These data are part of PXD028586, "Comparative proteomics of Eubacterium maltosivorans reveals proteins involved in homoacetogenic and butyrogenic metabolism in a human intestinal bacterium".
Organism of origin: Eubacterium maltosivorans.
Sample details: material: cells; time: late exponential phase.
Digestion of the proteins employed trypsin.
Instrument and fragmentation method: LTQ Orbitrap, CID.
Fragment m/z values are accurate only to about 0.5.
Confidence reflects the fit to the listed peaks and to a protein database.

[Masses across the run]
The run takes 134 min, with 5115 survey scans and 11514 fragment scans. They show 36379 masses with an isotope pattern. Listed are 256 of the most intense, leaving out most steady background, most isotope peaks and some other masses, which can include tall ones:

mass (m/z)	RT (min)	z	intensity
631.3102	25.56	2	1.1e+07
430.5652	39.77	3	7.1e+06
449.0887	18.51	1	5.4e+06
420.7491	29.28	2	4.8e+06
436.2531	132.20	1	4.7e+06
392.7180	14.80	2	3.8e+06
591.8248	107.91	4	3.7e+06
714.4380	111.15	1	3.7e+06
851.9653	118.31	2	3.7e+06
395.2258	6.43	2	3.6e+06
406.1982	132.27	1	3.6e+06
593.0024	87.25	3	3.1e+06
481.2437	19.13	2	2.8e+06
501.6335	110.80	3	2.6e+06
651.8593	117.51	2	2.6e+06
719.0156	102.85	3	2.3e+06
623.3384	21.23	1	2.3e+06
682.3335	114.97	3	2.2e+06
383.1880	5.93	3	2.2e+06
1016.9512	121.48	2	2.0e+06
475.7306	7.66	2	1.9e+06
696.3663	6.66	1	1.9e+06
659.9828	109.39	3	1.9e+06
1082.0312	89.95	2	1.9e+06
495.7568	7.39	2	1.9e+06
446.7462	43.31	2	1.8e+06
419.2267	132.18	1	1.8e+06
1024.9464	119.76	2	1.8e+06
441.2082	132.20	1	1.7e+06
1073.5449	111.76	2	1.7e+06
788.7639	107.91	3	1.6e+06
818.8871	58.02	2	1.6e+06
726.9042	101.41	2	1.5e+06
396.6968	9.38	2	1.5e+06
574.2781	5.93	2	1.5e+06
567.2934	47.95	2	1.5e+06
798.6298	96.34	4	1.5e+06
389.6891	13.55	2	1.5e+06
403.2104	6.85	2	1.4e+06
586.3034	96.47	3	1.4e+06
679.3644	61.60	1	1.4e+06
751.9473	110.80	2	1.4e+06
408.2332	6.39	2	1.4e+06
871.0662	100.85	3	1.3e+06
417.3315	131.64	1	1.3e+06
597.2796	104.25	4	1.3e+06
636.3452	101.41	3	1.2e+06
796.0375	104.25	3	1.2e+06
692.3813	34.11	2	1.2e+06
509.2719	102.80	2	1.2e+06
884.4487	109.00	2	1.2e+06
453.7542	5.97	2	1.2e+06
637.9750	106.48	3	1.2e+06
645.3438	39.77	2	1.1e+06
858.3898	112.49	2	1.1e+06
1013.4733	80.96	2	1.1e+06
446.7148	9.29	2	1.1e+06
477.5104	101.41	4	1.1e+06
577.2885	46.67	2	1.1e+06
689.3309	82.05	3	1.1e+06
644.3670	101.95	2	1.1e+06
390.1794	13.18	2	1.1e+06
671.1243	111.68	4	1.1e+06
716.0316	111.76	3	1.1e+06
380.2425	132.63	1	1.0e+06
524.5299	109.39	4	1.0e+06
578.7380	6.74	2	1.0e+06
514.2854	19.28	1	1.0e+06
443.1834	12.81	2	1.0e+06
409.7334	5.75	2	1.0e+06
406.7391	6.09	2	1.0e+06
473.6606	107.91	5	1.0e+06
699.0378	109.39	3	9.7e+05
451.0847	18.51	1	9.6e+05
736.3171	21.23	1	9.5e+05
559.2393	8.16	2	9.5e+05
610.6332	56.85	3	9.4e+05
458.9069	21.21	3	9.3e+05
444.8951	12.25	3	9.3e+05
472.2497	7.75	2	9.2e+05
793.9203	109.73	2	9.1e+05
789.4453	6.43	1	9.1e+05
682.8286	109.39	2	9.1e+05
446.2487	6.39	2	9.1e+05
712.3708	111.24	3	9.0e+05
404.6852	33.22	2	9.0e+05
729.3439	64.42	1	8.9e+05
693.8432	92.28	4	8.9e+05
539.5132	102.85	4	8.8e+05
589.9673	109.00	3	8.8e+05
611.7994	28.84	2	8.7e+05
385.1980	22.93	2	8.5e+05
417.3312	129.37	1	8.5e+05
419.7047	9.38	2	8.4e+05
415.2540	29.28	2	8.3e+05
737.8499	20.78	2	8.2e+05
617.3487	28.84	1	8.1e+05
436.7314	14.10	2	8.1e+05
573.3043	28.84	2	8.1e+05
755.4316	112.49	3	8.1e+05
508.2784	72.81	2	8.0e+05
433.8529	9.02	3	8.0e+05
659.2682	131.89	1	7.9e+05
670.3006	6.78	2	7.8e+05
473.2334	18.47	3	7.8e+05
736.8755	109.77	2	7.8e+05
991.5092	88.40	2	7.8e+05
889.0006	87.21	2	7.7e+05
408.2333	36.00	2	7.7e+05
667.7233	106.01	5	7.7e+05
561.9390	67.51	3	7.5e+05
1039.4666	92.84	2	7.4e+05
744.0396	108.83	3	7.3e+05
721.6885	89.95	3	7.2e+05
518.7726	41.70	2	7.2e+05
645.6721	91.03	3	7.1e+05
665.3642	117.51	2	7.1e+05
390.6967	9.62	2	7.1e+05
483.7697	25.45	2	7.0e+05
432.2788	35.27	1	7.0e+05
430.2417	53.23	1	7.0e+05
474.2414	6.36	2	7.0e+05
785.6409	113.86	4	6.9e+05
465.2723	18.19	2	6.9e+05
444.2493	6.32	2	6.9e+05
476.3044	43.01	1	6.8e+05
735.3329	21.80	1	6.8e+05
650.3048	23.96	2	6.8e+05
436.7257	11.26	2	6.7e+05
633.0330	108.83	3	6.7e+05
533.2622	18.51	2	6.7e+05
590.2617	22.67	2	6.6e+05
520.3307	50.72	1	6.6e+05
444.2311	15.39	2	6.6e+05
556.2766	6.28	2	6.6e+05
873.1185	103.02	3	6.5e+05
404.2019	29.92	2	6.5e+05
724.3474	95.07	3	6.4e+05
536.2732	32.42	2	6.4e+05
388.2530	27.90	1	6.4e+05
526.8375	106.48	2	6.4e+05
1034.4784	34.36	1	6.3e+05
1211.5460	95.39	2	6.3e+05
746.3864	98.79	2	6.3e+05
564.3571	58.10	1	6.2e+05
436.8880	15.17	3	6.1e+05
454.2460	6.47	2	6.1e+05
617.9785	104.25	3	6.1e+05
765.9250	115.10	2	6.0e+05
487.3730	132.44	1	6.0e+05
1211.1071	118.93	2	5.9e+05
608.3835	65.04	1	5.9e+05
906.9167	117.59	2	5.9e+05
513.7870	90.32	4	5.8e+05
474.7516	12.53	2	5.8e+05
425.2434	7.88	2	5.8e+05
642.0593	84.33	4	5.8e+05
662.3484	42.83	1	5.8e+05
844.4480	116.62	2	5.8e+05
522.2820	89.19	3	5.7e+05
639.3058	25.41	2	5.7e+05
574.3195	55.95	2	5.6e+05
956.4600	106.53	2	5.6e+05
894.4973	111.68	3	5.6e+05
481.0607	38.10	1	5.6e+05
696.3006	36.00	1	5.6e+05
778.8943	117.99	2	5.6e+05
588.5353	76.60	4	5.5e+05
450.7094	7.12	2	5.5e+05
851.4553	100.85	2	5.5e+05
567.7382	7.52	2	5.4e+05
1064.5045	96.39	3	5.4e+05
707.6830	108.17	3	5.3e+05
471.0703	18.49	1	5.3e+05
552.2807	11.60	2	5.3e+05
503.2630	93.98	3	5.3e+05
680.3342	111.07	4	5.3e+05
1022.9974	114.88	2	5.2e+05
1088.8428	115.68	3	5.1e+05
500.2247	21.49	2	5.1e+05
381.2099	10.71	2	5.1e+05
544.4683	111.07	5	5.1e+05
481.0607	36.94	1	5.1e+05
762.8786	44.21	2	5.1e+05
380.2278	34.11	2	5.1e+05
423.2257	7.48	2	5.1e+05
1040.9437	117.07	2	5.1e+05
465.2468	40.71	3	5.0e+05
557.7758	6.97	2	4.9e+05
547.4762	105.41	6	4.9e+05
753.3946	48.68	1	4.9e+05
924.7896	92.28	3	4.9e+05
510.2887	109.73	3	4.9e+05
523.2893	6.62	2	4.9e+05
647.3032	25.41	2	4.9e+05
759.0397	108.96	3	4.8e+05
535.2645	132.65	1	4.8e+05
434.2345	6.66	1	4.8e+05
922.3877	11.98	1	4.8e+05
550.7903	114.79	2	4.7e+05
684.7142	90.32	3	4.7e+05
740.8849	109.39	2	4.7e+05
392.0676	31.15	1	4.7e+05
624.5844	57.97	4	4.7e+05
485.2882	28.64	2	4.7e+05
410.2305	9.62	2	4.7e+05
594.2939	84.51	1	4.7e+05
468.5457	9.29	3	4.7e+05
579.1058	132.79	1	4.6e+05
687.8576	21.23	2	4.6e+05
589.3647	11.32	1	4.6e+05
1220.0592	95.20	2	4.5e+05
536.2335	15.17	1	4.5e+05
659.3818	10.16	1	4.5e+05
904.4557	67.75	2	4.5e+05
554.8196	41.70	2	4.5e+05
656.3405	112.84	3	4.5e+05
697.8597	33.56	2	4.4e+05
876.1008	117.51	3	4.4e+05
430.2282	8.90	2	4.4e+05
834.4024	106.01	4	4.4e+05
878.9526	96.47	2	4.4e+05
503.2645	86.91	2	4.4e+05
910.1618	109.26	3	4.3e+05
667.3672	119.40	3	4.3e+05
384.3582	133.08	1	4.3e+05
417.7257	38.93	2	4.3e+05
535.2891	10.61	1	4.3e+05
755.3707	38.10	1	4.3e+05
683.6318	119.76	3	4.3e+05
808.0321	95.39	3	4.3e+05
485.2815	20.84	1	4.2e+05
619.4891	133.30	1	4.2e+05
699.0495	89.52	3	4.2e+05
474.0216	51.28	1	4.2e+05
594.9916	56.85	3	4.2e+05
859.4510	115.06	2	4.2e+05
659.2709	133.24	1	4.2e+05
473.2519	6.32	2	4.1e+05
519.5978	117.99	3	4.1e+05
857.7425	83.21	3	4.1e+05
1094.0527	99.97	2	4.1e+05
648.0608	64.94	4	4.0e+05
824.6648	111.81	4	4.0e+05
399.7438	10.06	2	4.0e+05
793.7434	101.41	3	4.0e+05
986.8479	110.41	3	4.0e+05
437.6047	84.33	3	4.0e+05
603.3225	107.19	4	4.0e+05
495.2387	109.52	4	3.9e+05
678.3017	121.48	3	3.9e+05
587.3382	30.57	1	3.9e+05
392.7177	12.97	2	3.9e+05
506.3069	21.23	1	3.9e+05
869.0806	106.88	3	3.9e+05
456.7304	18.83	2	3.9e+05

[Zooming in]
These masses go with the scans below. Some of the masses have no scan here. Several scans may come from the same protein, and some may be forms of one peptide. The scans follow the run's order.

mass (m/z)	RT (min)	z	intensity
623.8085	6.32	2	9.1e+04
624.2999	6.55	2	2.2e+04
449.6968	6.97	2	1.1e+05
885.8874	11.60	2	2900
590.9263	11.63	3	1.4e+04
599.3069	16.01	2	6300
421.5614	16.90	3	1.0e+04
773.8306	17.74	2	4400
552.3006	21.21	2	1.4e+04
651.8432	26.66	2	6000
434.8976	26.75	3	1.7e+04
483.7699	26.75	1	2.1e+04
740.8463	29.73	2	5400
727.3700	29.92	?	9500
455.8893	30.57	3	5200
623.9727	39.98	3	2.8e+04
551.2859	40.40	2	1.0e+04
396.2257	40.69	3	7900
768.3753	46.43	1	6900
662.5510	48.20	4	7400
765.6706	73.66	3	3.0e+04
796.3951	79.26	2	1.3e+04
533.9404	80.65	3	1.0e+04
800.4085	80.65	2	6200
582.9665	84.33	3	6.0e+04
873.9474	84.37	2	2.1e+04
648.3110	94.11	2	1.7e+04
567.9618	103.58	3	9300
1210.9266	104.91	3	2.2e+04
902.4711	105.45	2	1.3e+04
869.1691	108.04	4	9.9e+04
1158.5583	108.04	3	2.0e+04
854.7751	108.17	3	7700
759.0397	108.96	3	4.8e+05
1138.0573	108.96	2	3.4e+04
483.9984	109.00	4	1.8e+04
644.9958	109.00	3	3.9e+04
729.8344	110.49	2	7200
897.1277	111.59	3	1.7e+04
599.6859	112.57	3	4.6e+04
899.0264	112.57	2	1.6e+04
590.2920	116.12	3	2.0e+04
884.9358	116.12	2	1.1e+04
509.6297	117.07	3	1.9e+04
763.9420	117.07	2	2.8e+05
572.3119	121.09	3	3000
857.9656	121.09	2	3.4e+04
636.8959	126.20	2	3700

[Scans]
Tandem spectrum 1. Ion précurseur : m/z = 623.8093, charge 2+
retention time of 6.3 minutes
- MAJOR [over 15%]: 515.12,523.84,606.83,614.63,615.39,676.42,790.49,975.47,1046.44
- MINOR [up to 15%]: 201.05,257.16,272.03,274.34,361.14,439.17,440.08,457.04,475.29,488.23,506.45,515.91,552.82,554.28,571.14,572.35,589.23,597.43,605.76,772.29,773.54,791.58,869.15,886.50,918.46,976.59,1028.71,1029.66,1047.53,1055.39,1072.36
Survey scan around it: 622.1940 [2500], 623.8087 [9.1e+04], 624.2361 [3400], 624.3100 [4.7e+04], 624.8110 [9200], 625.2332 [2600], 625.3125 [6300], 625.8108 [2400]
Proposed sequence: TVAGQNSNNSVR
Certainty: 99%
Peaks accounted for: b2 at 201.05; y2-NH3 at 257.16; b3 at 272.03; y2 at 274.34; y3 at 361.14; b5-H2O at 439.17; y4 at 475.29; y9++ at 488.23; y10++ at 523.84; b6-NH3 at 554.28; y5 at 589.23; prec-H2O++ at 614.63; y6 at 676.42; y7 at 790.49; y7 13C at 791.58; b9 at 886.50; y8 at 918.46; y9 at 975.47; y9 13C at 976.59; y10 at 1046.44; y10 13C at 1047.53; b11-NH3 at 1055.39; b11 at 1072.36

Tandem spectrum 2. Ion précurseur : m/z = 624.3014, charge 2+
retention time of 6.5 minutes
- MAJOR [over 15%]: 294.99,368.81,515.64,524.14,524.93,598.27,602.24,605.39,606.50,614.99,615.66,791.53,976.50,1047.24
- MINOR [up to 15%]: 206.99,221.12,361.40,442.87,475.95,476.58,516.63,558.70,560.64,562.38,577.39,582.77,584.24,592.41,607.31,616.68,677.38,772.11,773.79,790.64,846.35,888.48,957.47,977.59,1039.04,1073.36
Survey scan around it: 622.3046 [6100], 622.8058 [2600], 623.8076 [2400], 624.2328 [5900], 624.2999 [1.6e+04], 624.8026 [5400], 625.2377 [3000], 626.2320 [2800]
Proposed sequence: TVAGQNSNN(deam)SVR
Certainty: 75%
Next best: TVAGQNSN(deam)NSVR (20%)
Same sequence; the site is what is uncertain.
Peaks accounted for (best match): y3 at 361.40; y4 at 476.58; y10++ at 524.14; prec-H2O++ at 615.66; y6 at 677.38; y7 at 791.53; b10-NH3 at 957.47; y9 at 976.50; y9 13C at 977.59; y10 at 1047.24; b11 at 1073.36

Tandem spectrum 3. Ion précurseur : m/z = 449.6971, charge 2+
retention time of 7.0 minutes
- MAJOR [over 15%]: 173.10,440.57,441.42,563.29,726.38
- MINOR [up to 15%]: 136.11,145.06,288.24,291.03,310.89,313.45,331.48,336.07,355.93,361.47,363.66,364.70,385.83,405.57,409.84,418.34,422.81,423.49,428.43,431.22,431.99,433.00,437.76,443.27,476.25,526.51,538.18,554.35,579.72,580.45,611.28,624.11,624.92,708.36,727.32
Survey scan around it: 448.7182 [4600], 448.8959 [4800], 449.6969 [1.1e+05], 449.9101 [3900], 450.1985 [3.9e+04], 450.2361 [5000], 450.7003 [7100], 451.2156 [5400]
Proposed sequence: TAYSDGER
Certainty: 99%
Peaks accounted for: imm(Y) at 136.11; a2 at 145.06; b2 at 173.10; y6++ at 363.66; prec-H2O++ at 440.57; y4 at 476.25; b5 at 538.18; y5 at 563.29; y6-H2O at 708.36; y6 at 726.38; y6 13C at 727.32

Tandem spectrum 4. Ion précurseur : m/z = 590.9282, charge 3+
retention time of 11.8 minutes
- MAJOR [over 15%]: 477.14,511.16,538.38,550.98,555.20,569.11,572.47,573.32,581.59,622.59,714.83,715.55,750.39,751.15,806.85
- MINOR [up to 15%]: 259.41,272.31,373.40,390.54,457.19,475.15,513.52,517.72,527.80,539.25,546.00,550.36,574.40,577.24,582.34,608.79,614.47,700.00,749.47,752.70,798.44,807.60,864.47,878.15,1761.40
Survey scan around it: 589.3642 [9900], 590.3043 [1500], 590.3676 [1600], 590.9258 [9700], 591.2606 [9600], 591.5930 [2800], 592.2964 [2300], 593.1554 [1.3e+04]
Proposed sequence: SALANAENNHNM(ox)DPEK
Certainty: 99%
Peaks accounted for: y2-NH3 at 259.41; b3 at 272.31; y3 at 373.40; b5 at 457.19; y12+++ at 477.14; y14+++ at 538.38; b11++ at 569.11; y10++ at 622.59; b13++ at 700.00; y12++ at 714.83; y6 at 749.47; y13++ at 750.39; y14++ at 806.85

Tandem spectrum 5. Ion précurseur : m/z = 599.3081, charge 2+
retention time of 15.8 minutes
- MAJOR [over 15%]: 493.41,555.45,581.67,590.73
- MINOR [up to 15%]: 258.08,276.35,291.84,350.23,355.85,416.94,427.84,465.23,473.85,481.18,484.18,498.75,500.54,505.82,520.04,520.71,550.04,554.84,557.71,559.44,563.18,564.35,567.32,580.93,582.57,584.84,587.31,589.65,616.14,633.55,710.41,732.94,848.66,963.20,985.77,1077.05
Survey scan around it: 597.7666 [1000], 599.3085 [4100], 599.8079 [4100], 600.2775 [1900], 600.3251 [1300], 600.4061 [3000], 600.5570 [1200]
Proposed sequence: VLHDASLADEK
Certainty: 75%
Next best: something else (25%)
Peaks accounted for: y2 at 276.35; b3 at 350.23; y9++ at 493.41; y10++ at 550.04; prec-H2O++ at 590.73; y8 at 848.66; y9 at 985.77

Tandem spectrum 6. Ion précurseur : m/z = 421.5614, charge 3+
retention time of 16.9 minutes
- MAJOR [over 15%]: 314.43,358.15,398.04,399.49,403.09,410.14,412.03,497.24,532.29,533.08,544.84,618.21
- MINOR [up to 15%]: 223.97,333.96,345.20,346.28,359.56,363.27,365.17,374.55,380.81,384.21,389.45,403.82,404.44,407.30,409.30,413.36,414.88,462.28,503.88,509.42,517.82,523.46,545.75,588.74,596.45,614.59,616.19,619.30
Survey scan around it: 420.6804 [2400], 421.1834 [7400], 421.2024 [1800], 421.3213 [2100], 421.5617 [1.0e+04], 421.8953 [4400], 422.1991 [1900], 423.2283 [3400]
Proposed sequence: AQGSDKGIYPVK
Certainty: 95%
Peaks accounted for: y7++ at 403.09; y9++ at 503.88; b10++ at 509.42; y10++ at 532.29; y11++ at 596.45

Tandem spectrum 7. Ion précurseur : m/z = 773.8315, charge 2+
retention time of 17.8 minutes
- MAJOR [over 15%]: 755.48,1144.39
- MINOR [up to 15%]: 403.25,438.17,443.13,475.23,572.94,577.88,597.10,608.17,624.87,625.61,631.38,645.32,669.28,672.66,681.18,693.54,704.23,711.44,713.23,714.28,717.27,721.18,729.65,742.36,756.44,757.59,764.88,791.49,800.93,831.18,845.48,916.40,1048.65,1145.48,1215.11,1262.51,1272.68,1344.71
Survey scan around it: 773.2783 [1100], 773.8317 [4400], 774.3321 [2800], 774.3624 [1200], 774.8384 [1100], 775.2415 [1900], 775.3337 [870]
Proposed sequence: MAEAPSEEAPEEEK
Certainty: 90%
Peaks accounted for: b4 at 403.25; y10++ at 572.94; y11++ at 608.17; y5 at 631.38; y12++ at 672.66; prec-H2O++ at 764.88; y7 at 831.18; b8 at 845.48; b9 at 916.40; y10 at 1144.39; y10 13C at 1145.48; y12 at 1344.71

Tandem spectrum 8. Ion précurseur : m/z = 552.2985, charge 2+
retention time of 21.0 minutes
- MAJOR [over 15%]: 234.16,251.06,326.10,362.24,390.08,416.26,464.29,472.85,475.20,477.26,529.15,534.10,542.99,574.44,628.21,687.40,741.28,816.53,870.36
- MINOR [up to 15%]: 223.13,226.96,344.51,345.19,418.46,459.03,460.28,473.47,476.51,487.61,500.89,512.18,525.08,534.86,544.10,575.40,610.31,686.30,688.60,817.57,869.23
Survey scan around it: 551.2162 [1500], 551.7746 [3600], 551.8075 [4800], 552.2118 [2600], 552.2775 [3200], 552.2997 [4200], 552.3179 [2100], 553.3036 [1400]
Proposed sequence: TGQEIVIQSK picked at isotope +1
Certainty: 85%
Next best: something else (15%)
Peaks accounted for: y2 at 234.16; y3-NH3 at 345.19; y3 at 362.24; b4 at 416.26; y8++ at 472.85; y4 at 475.20; b5-NH3 at 512.18; b5 at 529.15; prec-H2O++ at 542.99; y5 at 574.44; y5 13C at 575.40; b6-H2O at 610.31; b6 at 628.21; y6 at 687.40; b7 at 741.28; y7 at 816.53; y7 13C at 817.57

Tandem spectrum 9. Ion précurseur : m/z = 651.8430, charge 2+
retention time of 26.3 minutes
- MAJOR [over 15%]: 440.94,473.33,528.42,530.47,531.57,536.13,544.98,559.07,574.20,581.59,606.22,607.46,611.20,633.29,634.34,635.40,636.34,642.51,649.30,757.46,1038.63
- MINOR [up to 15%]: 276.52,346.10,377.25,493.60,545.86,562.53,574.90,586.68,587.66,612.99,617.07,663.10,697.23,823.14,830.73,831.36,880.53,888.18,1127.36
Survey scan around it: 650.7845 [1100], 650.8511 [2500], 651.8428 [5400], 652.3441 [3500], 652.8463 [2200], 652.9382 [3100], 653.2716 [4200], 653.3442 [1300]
Proposed sequence: SVEVMVKGPGSGR
Certainty: 98%
Peaks accounted for: y5 at 473.33; b5-H2O at 528.42; y6 at 530.47; y6 13C at 531.57; y11++ at 559.07; prec-H2O++ at 642.51; y8 at 757.46

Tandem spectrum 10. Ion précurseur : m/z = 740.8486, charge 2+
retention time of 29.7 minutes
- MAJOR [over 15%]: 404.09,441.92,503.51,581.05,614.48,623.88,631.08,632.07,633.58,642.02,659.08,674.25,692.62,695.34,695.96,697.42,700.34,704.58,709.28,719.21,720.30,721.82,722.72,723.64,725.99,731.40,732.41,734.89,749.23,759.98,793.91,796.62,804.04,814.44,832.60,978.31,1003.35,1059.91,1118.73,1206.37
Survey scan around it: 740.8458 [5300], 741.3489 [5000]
Proposed sequence: YAQDGNLSEVEQK
Certainty: 99%
Peaks accounted for: y3 at 404.09; y11++ at 623.88; y5 or b6-NH3 at 632.07; y12++ at 659.08; y6 at 719.21; prec-H2O++ at 731.40; b9 at 978.31; y9 at 1003.35; b11 at 1206.37

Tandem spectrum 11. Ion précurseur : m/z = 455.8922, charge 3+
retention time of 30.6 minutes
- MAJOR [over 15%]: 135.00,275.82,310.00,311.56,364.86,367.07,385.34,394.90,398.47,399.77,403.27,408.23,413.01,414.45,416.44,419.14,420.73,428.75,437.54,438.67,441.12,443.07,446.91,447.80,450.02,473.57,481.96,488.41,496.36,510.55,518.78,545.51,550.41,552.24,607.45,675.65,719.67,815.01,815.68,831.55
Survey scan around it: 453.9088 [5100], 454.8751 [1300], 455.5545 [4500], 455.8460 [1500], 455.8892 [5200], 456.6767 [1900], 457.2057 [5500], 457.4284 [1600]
Proposed sequence: GGDKGETGLFGGNR picked at isotope +1
Certainty: 35%
Next best: something else (65%)
Peaks accounted for: y5++ at 275.82; y4-H2O at 385.34; y4 at 403.27; b9++ at 408.23; b10++ at 481.96; b11++ at 510.55; y5 at 550.41

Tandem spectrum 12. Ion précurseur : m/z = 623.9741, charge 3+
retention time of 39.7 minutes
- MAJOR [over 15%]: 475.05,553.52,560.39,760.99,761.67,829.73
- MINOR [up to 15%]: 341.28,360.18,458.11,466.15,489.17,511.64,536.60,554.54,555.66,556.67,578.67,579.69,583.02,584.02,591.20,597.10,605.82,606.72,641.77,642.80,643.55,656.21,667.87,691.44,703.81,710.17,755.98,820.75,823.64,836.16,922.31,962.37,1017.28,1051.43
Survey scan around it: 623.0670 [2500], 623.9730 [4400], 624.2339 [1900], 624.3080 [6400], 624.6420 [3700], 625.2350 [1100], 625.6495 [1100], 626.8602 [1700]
Proposed sequence: VLHDASLADEKMAENAR
Certainty: 99%
Peaks accounted for: y3 at 360.18; y8++ at 475.05; y4 at 489.17; y15+++ at 553.52; y5 at 560.39; b12++ at 656.21; y12++ at 667.87; b13++ or y6 at 691.44; y13++ at 703.81; b14++ at 755.98; y14++ at 760.99; y15++ at 829.73; b9 at 922.31; b10 at 1051.43

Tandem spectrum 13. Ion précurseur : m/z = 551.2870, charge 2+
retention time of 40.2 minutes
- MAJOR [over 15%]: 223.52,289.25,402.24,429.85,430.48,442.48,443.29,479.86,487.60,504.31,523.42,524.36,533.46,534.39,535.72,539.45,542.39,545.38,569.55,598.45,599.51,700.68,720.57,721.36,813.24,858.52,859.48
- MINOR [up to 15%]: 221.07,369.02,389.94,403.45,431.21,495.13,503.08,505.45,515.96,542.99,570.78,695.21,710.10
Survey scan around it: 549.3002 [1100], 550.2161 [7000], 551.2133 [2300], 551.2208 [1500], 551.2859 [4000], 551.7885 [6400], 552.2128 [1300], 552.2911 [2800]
Proposed sequence: AGDPYPVINR
Certainty: 99%
Peaks accounted for: y2 at 289.25; y3 at 402.24; y7++ at 429.85; y8++ at 487.60; b5 at 504.31; b5 13C at 505.45; y9++ at 515.96; prec-H2O++ at 542.39; y5 at 598.45; y5 13C at 599.51; y7 at 858.52; y7 13C at 859.48

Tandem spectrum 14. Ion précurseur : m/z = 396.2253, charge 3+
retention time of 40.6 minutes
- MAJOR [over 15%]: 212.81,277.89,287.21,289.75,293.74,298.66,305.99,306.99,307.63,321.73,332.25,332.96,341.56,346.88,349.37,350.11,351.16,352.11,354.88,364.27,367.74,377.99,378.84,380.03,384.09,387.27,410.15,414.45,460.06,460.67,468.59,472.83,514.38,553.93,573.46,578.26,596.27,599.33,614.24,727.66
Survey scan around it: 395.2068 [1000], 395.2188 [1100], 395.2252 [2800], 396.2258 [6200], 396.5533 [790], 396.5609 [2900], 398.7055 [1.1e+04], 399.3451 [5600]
Proposed sequence: EKGDALILEAK
Certainty: 85%
Next best: something else (15%)
Peaks accounted for: y5++ at 287.21; b6++ at 307.63; y3 at 346.88; b7++ at 364.27; y4 at 460.06; b6-H2O at 596.27; b6 at 614.24

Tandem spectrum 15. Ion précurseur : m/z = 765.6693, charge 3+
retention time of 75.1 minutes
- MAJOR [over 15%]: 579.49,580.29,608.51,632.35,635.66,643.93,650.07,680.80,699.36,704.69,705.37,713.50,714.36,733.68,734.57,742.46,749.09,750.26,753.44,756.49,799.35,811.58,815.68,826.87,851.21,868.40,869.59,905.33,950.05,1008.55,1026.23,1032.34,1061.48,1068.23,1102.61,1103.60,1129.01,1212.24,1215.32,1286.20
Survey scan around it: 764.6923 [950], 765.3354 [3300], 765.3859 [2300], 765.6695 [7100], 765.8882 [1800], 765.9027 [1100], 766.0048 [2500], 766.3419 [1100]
Proposed sequence: TLHPDNMAAGPASYGMTDTMGR picked at isotope +1
Certainty: 70%
Next best: something else (30%)
Peaks accounted for: y5 at 579.49; b13++ at 632.35; y12++ at 643.93; b15++ at 742.46; y7 at 811.58; y8 at 868.40; y8 13C at 869.59; b10 at 1008.55; b20++ at 1032.34

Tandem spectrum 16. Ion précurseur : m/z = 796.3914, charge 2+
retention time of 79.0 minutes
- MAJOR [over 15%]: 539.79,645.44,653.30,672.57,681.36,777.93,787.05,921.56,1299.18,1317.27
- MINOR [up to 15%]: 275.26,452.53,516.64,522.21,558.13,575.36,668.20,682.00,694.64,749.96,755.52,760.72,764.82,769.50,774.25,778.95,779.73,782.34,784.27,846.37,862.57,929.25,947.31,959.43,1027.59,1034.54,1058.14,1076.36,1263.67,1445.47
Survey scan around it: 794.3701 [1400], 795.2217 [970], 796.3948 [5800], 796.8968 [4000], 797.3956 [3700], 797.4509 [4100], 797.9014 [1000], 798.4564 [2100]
Proposed sequence: ETPTELEFEQIQK
Certainty: 99%
Peaks accounted for: y2 at 275.26; y7-H2O++ at 452.53; b5 at 558.13; y5 at 645.44; b6-H2O at 653.30; y11-H2O++ at 672.57; y11++ at 681.36; y6-H2O at 774.25; b7-H2O at 782.34; y7 at 921.56; b8 at 947.31; y8 at 1034.54; b9 at 1076.36

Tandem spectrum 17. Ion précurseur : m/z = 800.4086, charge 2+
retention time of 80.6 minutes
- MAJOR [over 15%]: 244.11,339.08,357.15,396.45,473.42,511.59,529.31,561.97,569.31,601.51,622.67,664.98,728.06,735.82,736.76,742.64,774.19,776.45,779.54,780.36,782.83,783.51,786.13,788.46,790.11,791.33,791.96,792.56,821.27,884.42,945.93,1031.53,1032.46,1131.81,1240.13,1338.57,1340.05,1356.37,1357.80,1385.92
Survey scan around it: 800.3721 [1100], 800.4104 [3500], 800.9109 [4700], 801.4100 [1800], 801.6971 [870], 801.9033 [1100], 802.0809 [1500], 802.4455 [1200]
Proposed sequence: ELNLVSWNDREPK
Certainty: 99%
Peaks accounted for: y2 at 244.11; b3-H2O at 339.08; b3 at 357.15; y4 at 529.31; b5 at 569.31; y12++ at 735.82; prec-H2O++ at 791.33; y8 at 1031.53; y8 13C at 1032.46; b11-H2O at 1338.57; y11 at 1357.80

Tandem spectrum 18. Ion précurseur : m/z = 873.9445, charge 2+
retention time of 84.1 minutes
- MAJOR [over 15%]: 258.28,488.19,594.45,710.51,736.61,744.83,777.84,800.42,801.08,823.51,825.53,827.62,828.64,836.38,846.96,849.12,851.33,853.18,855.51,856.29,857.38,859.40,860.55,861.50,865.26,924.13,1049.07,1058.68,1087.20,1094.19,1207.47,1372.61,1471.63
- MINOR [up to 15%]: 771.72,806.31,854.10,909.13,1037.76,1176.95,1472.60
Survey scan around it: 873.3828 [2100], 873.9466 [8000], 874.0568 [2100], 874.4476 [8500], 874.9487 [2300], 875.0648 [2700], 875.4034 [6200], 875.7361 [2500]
Proposed sequence: TSHITAVLKEYEVQE
Certainty: 90%
Peaks accounted for: b14++ at 800.42; y14++ or b8 at 823.51; y10 at 1207.47; b12 at 1372.61; b13 at 1471.63; b13 13C at 1472.60

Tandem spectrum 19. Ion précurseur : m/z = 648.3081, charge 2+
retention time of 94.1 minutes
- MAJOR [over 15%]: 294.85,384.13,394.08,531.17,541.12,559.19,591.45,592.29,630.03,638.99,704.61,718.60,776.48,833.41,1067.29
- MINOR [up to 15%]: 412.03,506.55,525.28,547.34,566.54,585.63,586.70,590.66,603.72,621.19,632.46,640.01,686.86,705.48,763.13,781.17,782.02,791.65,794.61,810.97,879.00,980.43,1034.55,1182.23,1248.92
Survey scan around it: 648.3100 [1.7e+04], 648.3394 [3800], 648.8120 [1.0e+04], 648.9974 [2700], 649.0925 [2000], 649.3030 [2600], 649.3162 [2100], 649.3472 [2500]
Proposed sequence: IDSFELPDMTK
Certainty: 99%
Peaks accounted for: y9-H2O++ at 525.28; y5 at 591.45; prec-H2O++ at 638.99; y6 at 704.61; y7 at 833.41; y8 at 980.43

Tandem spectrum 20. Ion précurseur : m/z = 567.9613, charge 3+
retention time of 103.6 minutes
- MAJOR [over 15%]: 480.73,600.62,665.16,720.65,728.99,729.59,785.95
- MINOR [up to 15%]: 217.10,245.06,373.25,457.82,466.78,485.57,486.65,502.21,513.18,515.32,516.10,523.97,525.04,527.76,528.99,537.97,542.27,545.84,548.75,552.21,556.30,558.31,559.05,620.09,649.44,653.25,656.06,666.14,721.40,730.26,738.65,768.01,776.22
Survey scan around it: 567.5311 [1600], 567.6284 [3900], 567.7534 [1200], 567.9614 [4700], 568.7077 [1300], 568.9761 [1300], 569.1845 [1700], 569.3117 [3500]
Proposed sequence: unknown

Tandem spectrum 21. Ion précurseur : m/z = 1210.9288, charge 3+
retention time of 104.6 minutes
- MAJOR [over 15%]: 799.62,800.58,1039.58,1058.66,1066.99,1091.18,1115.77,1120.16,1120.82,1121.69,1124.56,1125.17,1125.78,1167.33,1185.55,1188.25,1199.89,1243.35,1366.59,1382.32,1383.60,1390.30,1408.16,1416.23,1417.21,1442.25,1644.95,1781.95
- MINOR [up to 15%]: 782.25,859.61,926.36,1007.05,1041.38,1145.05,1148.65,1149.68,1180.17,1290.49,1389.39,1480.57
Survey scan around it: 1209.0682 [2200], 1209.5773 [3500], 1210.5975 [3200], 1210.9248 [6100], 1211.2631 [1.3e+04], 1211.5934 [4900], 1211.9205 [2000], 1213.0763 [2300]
Proposed sequence: SALANAENNHNMDPEKLYIDQIYADQGPTLKR picked at isotope +1
Certainty: 25%
Next best: SALANAENNHNMDPEKLYIDQ(deam)IYADQGPTLKR (10%); SALANAENNHNMDPEKLYIDQIYADQ(deam)GPTLKR (5%); something else (60%)
Peaks accounted for (best match): y7 at 799.62; b18++ at 1007.05; y27+++ at 1058.66; y19-H2O++ at 1115.77; b20++ at 1120.82; y19++ at 1124.56; y10 at 1148.65; b13 at 1382.32; b25++ at 1416.23; b26++ at 1480.57

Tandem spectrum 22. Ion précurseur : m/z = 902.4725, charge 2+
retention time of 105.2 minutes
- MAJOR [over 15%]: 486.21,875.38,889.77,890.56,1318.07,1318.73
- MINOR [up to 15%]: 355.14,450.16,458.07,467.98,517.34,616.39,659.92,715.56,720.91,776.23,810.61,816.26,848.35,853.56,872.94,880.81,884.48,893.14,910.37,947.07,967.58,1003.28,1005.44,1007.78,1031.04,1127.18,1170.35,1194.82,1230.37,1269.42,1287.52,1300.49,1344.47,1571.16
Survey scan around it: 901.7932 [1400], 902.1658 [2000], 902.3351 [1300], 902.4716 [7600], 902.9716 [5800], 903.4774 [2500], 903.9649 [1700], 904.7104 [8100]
Proposed sequence: ALSTIPESFEIVGPESK
Certainty: 90%
Peaks accounted for: b4-H2O at 355.14; b5 at 486.21; y5 at 517.34; y6 at 616.39; y12++ at 659.92; y15++ at 810.61; y9 at 1005.44; y12 at 1318.73

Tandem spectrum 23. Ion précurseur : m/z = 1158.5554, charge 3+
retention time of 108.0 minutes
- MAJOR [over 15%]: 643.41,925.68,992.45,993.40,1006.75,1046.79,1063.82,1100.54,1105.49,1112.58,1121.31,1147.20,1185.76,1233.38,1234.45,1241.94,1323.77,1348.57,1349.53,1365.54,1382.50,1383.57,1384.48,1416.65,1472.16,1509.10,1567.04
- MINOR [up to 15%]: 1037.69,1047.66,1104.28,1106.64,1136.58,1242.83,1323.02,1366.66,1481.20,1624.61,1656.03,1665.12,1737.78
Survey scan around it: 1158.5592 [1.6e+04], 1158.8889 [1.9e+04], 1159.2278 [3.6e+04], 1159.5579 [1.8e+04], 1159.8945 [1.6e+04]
Proposed sequence: SALANAENNHNMDPEKLYIDQIYADQGPTLK
Certainty: 90%
Peaks accounted for: y6 at 643.41; b17++ at 925.68; y9 at 992.45; y9 13C at 993.40; y18++ at 1046.79; b19++ at 1063.82; y19++ at 1104.28; y10 at 1105.49; y10 13C at 1106.64; b20++ at 1121.31; y11 at 1233.38; y11 13C at 1234.45; b22++ at 1241.94; b23++ at 1323.02; y12 at 1348.57; b24-H2O++ at 1349.53; b13-NH3 at 1365.54; b13-NH3 13C at 1366.66; b13 at 1382.50; b13 13C at 1383.57; b25++ at 1416.65; y26++ or b27++ at 1509.10; y14 at 1624.61; y15 at 1737.78

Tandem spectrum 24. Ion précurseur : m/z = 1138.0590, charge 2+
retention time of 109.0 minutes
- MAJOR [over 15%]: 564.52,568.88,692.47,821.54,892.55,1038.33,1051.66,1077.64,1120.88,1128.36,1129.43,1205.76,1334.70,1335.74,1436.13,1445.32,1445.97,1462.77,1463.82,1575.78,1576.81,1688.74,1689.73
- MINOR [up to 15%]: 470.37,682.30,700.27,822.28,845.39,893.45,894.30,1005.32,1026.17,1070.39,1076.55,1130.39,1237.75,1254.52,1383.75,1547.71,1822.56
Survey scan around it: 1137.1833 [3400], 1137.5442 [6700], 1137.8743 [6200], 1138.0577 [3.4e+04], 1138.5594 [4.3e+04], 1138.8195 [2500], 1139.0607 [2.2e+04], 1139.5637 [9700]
Proposed sequence: EASEAVLLQEEALAEKEMER
Certainty: 99%
Peaks accounted for: b5-H2O at 470.37; y4 at 564.52; b7-H2O at 682.30; y5 at 692.47; b7 at 700.27; y6 at 821.54; y14++ at 845.39; y7 at 892.55; y7 13C at 893.45; y8 at 1005.32; y18++ at 1038.33; b10 at 1070.39; y9 at 1076.55; prec-H2O++ at 1129.43; y10 at 1205.76; y11 at 1334.70; y11 13C at 1335.74; b13 at 1383.75; y12 at 1462.77; y12 13C at 1463.82; y13 at 1575.78; y13 13C at 1576.81; y14 at 1688.74; y14 13C at 1689.73

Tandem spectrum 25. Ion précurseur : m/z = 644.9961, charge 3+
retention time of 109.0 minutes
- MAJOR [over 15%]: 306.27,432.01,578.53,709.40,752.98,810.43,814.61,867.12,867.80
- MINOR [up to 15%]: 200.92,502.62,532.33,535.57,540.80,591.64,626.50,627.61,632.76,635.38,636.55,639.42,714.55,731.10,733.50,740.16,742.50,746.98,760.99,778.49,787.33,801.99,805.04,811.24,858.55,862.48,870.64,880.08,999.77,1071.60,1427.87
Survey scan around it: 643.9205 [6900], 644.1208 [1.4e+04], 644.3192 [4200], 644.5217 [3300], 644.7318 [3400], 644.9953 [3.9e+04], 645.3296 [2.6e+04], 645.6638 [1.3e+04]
Proposed sequence: SILDSINKAEERAAEMR
Certainty: 99%
Peaks accounted for: y2 at 306.27; y7++ at 432.01; y13+++ at 502.62; y14+++ at 540.80; y15+++ at 578.53; prec-H2O+++ at 639.42; y12++ at 709.40; b13++ at 714.55; y6 at 733.50; y13++ at 752.98; y14++ at 810.43; b15++ at 814.61; y7 at 862.48; y15++ at 867.12; b16++ at 880.08; b10 at 1071.60; b13 at 1427.87

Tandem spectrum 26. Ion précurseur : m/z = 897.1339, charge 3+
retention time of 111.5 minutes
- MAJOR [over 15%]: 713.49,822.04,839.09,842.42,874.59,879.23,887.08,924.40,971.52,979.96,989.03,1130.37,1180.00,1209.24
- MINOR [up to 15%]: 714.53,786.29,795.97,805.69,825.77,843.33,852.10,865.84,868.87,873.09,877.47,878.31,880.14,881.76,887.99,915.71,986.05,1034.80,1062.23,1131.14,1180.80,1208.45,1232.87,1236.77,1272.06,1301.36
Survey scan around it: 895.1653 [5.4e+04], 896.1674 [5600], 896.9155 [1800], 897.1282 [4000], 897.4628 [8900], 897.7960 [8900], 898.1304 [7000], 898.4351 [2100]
Proposed sequence: MNDNKPLTLYVVSDSLGEPGEVLAK
Certainty: 90%
Peaks accounted for: y7 at 713.49; y7 13C at 714.53; b14++ at 795.97; y8 at 842.42; y8 13C at 843.33; b16-H2O++ at 887.08; b17++ at 924.40; b18++ at 989.03; b22++ at 1180.00; b23++ at 1236.77; b24++ at 1272.06

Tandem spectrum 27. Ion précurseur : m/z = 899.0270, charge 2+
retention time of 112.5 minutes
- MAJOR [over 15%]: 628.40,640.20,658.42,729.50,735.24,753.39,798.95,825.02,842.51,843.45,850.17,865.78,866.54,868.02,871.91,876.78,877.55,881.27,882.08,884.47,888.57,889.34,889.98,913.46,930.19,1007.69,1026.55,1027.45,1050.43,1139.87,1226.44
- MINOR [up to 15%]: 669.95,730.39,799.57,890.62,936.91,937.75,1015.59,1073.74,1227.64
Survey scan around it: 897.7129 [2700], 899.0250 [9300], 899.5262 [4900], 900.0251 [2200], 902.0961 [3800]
Proposed sequence: SLGEALSILALTPNKAAK
Certainty: 99%
Peaks accounted for: y6 at 628.40; b7-H2O at 640.20; b7 at 658.42; y7 at 729.50; y7 13C at 730.39; b8-H2O at 753.39; y16++ at 798.95; y8 at 842.51; y8 13C at 843.45; b9 at 884.47; prec-H2O++ at 889.98; y9 at 913.46; y10 at 1026.55; y10 13C at 1027.45; y11 at 1139.87; y12 at 1226.44

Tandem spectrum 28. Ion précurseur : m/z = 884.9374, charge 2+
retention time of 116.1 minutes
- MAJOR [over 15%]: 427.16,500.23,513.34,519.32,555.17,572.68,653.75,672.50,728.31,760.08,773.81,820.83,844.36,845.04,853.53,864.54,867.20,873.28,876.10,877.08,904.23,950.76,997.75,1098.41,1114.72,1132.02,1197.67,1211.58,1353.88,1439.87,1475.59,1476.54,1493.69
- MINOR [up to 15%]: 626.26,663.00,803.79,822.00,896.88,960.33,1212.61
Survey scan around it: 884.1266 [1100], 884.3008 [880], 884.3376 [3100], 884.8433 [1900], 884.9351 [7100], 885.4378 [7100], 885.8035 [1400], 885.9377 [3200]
Proposed sequence: EISDILGYMLDKDEK
Certainty: 99%
Peaks accounted for: b4-H2O at 427.16; y4 at 519.32; y11++ at 663.00; b7 at 728.31; b8-H2O at 873.28; prec-H2O++ at 876.10; y9 at 1098.41; y10 at 1211.58; y10 13C at 1212.61; y12 at 1439.87; b13-H2O at 1475.59; b13-NH3 at 1476.54; b13 at 1493.69

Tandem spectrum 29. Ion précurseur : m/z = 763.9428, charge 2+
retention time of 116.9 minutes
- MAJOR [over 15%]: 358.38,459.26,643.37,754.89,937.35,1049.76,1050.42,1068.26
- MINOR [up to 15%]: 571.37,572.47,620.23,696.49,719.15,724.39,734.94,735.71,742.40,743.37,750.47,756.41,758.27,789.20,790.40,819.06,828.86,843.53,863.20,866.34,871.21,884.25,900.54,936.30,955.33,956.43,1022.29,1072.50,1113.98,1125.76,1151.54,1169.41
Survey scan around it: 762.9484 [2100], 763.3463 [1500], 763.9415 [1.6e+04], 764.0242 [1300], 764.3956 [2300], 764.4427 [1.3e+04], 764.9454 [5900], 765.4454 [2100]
Against scan 27, this peptide measures about 270.17 Da lighter. Moved by the same mass: scan 27's y6 to 358.38 (y3 here), y7 to 459.26 (y4 here), y8 to 572.47 (y5 here), y9 to 643.37 (y6 here), y10 to 756.41 (y7 here).
Proposed sequence: SLGEALSILALTPNK
Certainty: 90%
Peaks accounted for: y3 at 358.38; y4 at 459.26; b6 at 571.37; y5 at 572.47; y6 at 643.37; a8 at 743.37; prec-H2O++ at 754.89; y7 at 756.41; b9-H2O at 866.34; b10-H2O at 937.35; b10 at 955.33; b11-H2O at 1050.42; b11 at 1068.26; b12-H2O at 1151.54; b12 at 1169.41

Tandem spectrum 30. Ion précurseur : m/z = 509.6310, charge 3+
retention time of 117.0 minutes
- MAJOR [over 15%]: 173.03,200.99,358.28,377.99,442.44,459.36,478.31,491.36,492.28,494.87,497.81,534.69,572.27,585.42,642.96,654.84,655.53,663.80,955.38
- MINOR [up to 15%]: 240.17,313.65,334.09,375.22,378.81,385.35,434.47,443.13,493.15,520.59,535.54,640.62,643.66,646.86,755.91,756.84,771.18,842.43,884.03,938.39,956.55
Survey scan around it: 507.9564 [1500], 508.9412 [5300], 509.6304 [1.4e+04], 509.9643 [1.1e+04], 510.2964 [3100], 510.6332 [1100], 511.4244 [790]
The same neutral mass as scan 29, in a different charge state and at about the same time. Recurring here: that scan's b10, y3, y4 and y5.
Proposed sequence: SLGEALSILALTPNK
Certainty: 99%
Peaks accounted for: a2 at 173.03; b2 at 200.99; b3-H2O at 240.17; y3 at 358.28; b9++ at 443.13; y4 at 459.36; b10++ at 478.31; b11++ at 534.69; y5 at 572.27; b12++ at 585.42; y13++ at 663.80; b8 at 771.18; b10 at 955.38

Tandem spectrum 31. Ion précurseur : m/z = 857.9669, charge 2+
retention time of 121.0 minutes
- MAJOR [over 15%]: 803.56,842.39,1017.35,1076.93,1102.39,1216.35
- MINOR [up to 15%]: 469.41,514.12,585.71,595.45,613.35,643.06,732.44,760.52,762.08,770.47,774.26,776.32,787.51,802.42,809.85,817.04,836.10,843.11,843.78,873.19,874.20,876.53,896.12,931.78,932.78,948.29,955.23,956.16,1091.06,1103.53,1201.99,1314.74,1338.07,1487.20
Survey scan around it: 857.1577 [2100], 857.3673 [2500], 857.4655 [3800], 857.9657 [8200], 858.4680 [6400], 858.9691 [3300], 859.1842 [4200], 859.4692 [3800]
Proposed sequence: VEGDLVFIPEELLNK
Certainty: 90%
Peaks accounted for: b5 at 514.12; b6-H2O at 595.45; b6 at 613.35; a7 at 732.44; b7 at 760.52; y7 at 842.39; b8 at 873.19; b8 13C at 874.20; y8 at 955.23; y9 at 1102.39; y9 13C at 1103.53; y11 at 1314.74

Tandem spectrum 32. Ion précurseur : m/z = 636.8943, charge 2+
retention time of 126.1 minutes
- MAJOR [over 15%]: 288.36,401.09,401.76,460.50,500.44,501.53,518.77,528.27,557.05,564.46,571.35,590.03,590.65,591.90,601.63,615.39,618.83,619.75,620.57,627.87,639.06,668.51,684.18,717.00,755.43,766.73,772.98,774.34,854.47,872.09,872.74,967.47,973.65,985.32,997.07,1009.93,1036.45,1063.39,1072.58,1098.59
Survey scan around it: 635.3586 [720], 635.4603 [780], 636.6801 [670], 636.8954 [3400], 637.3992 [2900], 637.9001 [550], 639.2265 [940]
Proposed sequence: SLVTSTLAVLLR
Certainty: 99%
Peaks accounted for: y3 or b4 at 401.09; y4 at 500.44; y5 at 571.35; prec-H2O++ at 627.87; y6 at 684.18; b8-H2O at 755.43; y8 at 872.74; b10-H2O at 967.47; y9 at 973.65; b10 at 985.32; y10 at 1072.58; b11 at 1098.59

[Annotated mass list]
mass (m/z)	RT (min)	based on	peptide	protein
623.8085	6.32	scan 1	TVAGQNSNNSVR	Vitamin B12-dependent ribonucleotide reductase (A0A4P9C4M6)
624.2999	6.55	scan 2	TVAGQNSNN(deam)SVR (site uncertain)	Vitamin B12-dependent ribonucleotide reductase (A0A4P9C4M6)
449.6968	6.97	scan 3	TAYSDGER	GGGtGRT protein (A0A4V1GMD3)
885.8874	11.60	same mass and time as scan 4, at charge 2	SALANAENNHNM(ox)DPEK	rplV
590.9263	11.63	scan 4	SALANAENNHNM(ox)DPEK	rplV
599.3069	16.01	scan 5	VLHDASLADEK (uncertain)	ATPase (A0A4P9C534), if the peptide is right
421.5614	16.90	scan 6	AQGSDKGIYPVK	Iron-sulfur cluster carrier protein (A0A4P9C4F2)
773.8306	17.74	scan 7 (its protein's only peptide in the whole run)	MAEAPSEEAPEEEK	Corrinoid adenosyltransferase (A0A4P9C881) (rests on one peptide)
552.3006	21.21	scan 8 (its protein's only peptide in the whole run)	TGQEIVIQSK picked at isotope +1	ABC transporter permease (A0A4P9C786) (rests on one peptide)
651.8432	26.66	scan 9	SVEVMVKGPGSGR	rpsK
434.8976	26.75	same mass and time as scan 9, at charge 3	SVEVMVKGPGSGR	rpsK
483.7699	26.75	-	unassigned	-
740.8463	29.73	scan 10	YAQDGNLSEVEQK	V-type ATP synthase subunit C (A0A4P9C4P4)
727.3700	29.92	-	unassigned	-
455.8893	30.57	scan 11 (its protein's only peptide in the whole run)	GGDKGETGLFGGNR picked at isotope +1 (only a guess)	Corrinoid adenosyltransferase (A0A4P9C881), if the peptide is right (rests on one peptide)
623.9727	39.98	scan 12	VLHDASLADEKMAENAR	ATPase (A0A4P9C534)
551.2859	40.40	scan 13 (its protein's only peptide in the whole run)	AGDPYPVINR	Peptidase S8/S53 domain-containing protein (A0A4P9CC40) (rests on one peptide)
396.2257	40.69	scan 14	EKGDALILEAK	ATPase (A0A4P9C534)
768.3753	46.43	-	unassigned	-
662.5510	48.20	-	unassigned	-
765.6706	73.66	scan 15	TLHPDNMAAGPASYGMTDTMGR picked at isotope +1 (uncertain)	GGGtGRT protein (A0A4V1GMD3), if the peptide is right
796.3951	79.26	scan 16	ETPTELEFEQIQK	nusG
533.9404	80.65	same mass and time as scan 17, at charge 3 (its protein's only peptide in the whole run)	ELNLVSWNDREPK	Transcriptional coactivator p15 (PC4) C-terminal domain-containing protein (A0A2A5T8D4) (rests on one peptide)
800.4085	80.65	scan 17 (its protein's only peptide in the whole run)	ELNLVSWNDREPK	Transcriptional coactivator p15 (PC4) C-terminal domain-containing protein (A0A2A5T8D4) (rests on one peptide)
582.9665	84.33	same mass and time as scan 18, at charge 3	TSHITAVLKEYEVQE	rplV
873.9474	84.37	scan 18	TSHITAVLKEYEVQE	rplV
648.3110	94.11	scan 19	IDSFELPDMTK	Trimethylamine methyltransferase (A0A2A5TIU4)
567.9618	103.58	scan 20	unassigned	-
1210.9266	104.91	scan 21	SALANAENNHNMDPEKLYIDQIYADQGPTLKR picked at isotope +1 (only a guess)	rplV, if the peptide is right
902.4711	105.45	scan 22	ALSTIPESFEIVGPESK	Trimethylamine methyltransferase (A0A2A5TIU4)
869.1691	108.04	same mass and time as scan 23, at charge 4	SALANAENNHNMDPEKLYIDQIYADQGPTLK	rplV
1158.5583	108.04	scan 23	SALANAENNHNMDPEKLYIDQIYADQGPTLK	rplV
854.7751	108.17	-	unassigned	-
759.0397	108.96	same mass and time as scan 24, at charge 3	EASEAVLLQEEALAEKEMER	ATPase (A0A4P9C534)
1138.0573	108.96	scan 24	EASEAVLLQEEALAEKEMER	ATPase (A0A4P9C534)
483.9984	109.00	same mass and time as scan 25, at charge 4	SILDSINKAEERAAEMR	ATPase (A0A4P9C534)
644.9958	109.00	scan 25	SILDSINKAEERAAEMR	ATPase (A0A4P9C534)
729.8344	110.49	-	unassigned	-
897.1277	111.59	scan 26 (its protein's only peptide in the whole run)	MNDNKPLTLYVVSDSLGEPGEVLAK	Putative pyruvate, phosphate dikinase regulatory protein (A0A4P9C676) (rests on one peptide)
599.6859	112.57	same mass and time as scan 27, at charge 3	SLGEALSILALTPNKAAK	rplV
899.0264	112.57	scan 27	SLGEALSILALTPNKAAK	rplV
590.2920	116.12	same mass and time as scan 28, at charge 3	EISDILGYMLDKDEK	Vitamin B12-dependent ribonucleotide reductase (A0A4P9C4M6)
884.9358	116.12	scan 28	EISDILGYMLDKDEK	Vitamin B12-dependent ribonucleotide reductase (A0A4P9C4M6)
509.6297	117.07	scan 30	SLGEALSILALTPNK	rplV
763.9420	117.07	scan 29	SLGEALSILALTPNK	rplV
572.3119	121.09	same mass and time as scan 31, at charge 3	VEGDLVFIPEELLNK	Trimethylamine methyltransferase (A0A2A5TIU4)
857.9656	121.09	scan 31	VEGDLVFIPEELLNK	Trimethylamine methyltransferase (A0A2A5TIU4)
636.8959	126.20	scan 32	SLVTSTLAVLLR	Iron-sulfur cluster carrier protein (A0A4P9C4F2)

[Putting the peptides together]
- Scans 1, 2 and 28: 2 peptides of Vitamin B12-dependent ribonucleotide reductase (CPZ25_002855, A0A4P9C4M6). These scans cover residues 302-313 and 656-670 of its 979 residues.
- Scans 4, 18, 23, 27, 29 and 30: 5 peptides of Large ribosomal subunit protein uL22 (rplV, A0A4P9C8J4). These scans cover residues 28-45, 53-83 and 100-114 of its 114 residues. Scan 21 may belong here too.
- Scans 6 and 32: 2 peptides of Iron-sulfur cluster carrier protein (CPZ25_002205, A0A4P9C4F2). These scans cover residues 54-65 and 93-104 of its 278 residues.
- Scans 12, 14, 24 and 25: 4 peptides of ATPase (CPZ25_003350, A0A4P9C534). These scans cover residues 2-18 and 38-85 of its 102 residues. Scan 5 may belong here too.
- Scans 19, 22 and 31: 3 peptides of Trimethylamine methyltransferase (CPZ25_014175, A0A2A5TIU4). These scans cover residues 50-81 and 457-467 of its 484 residues.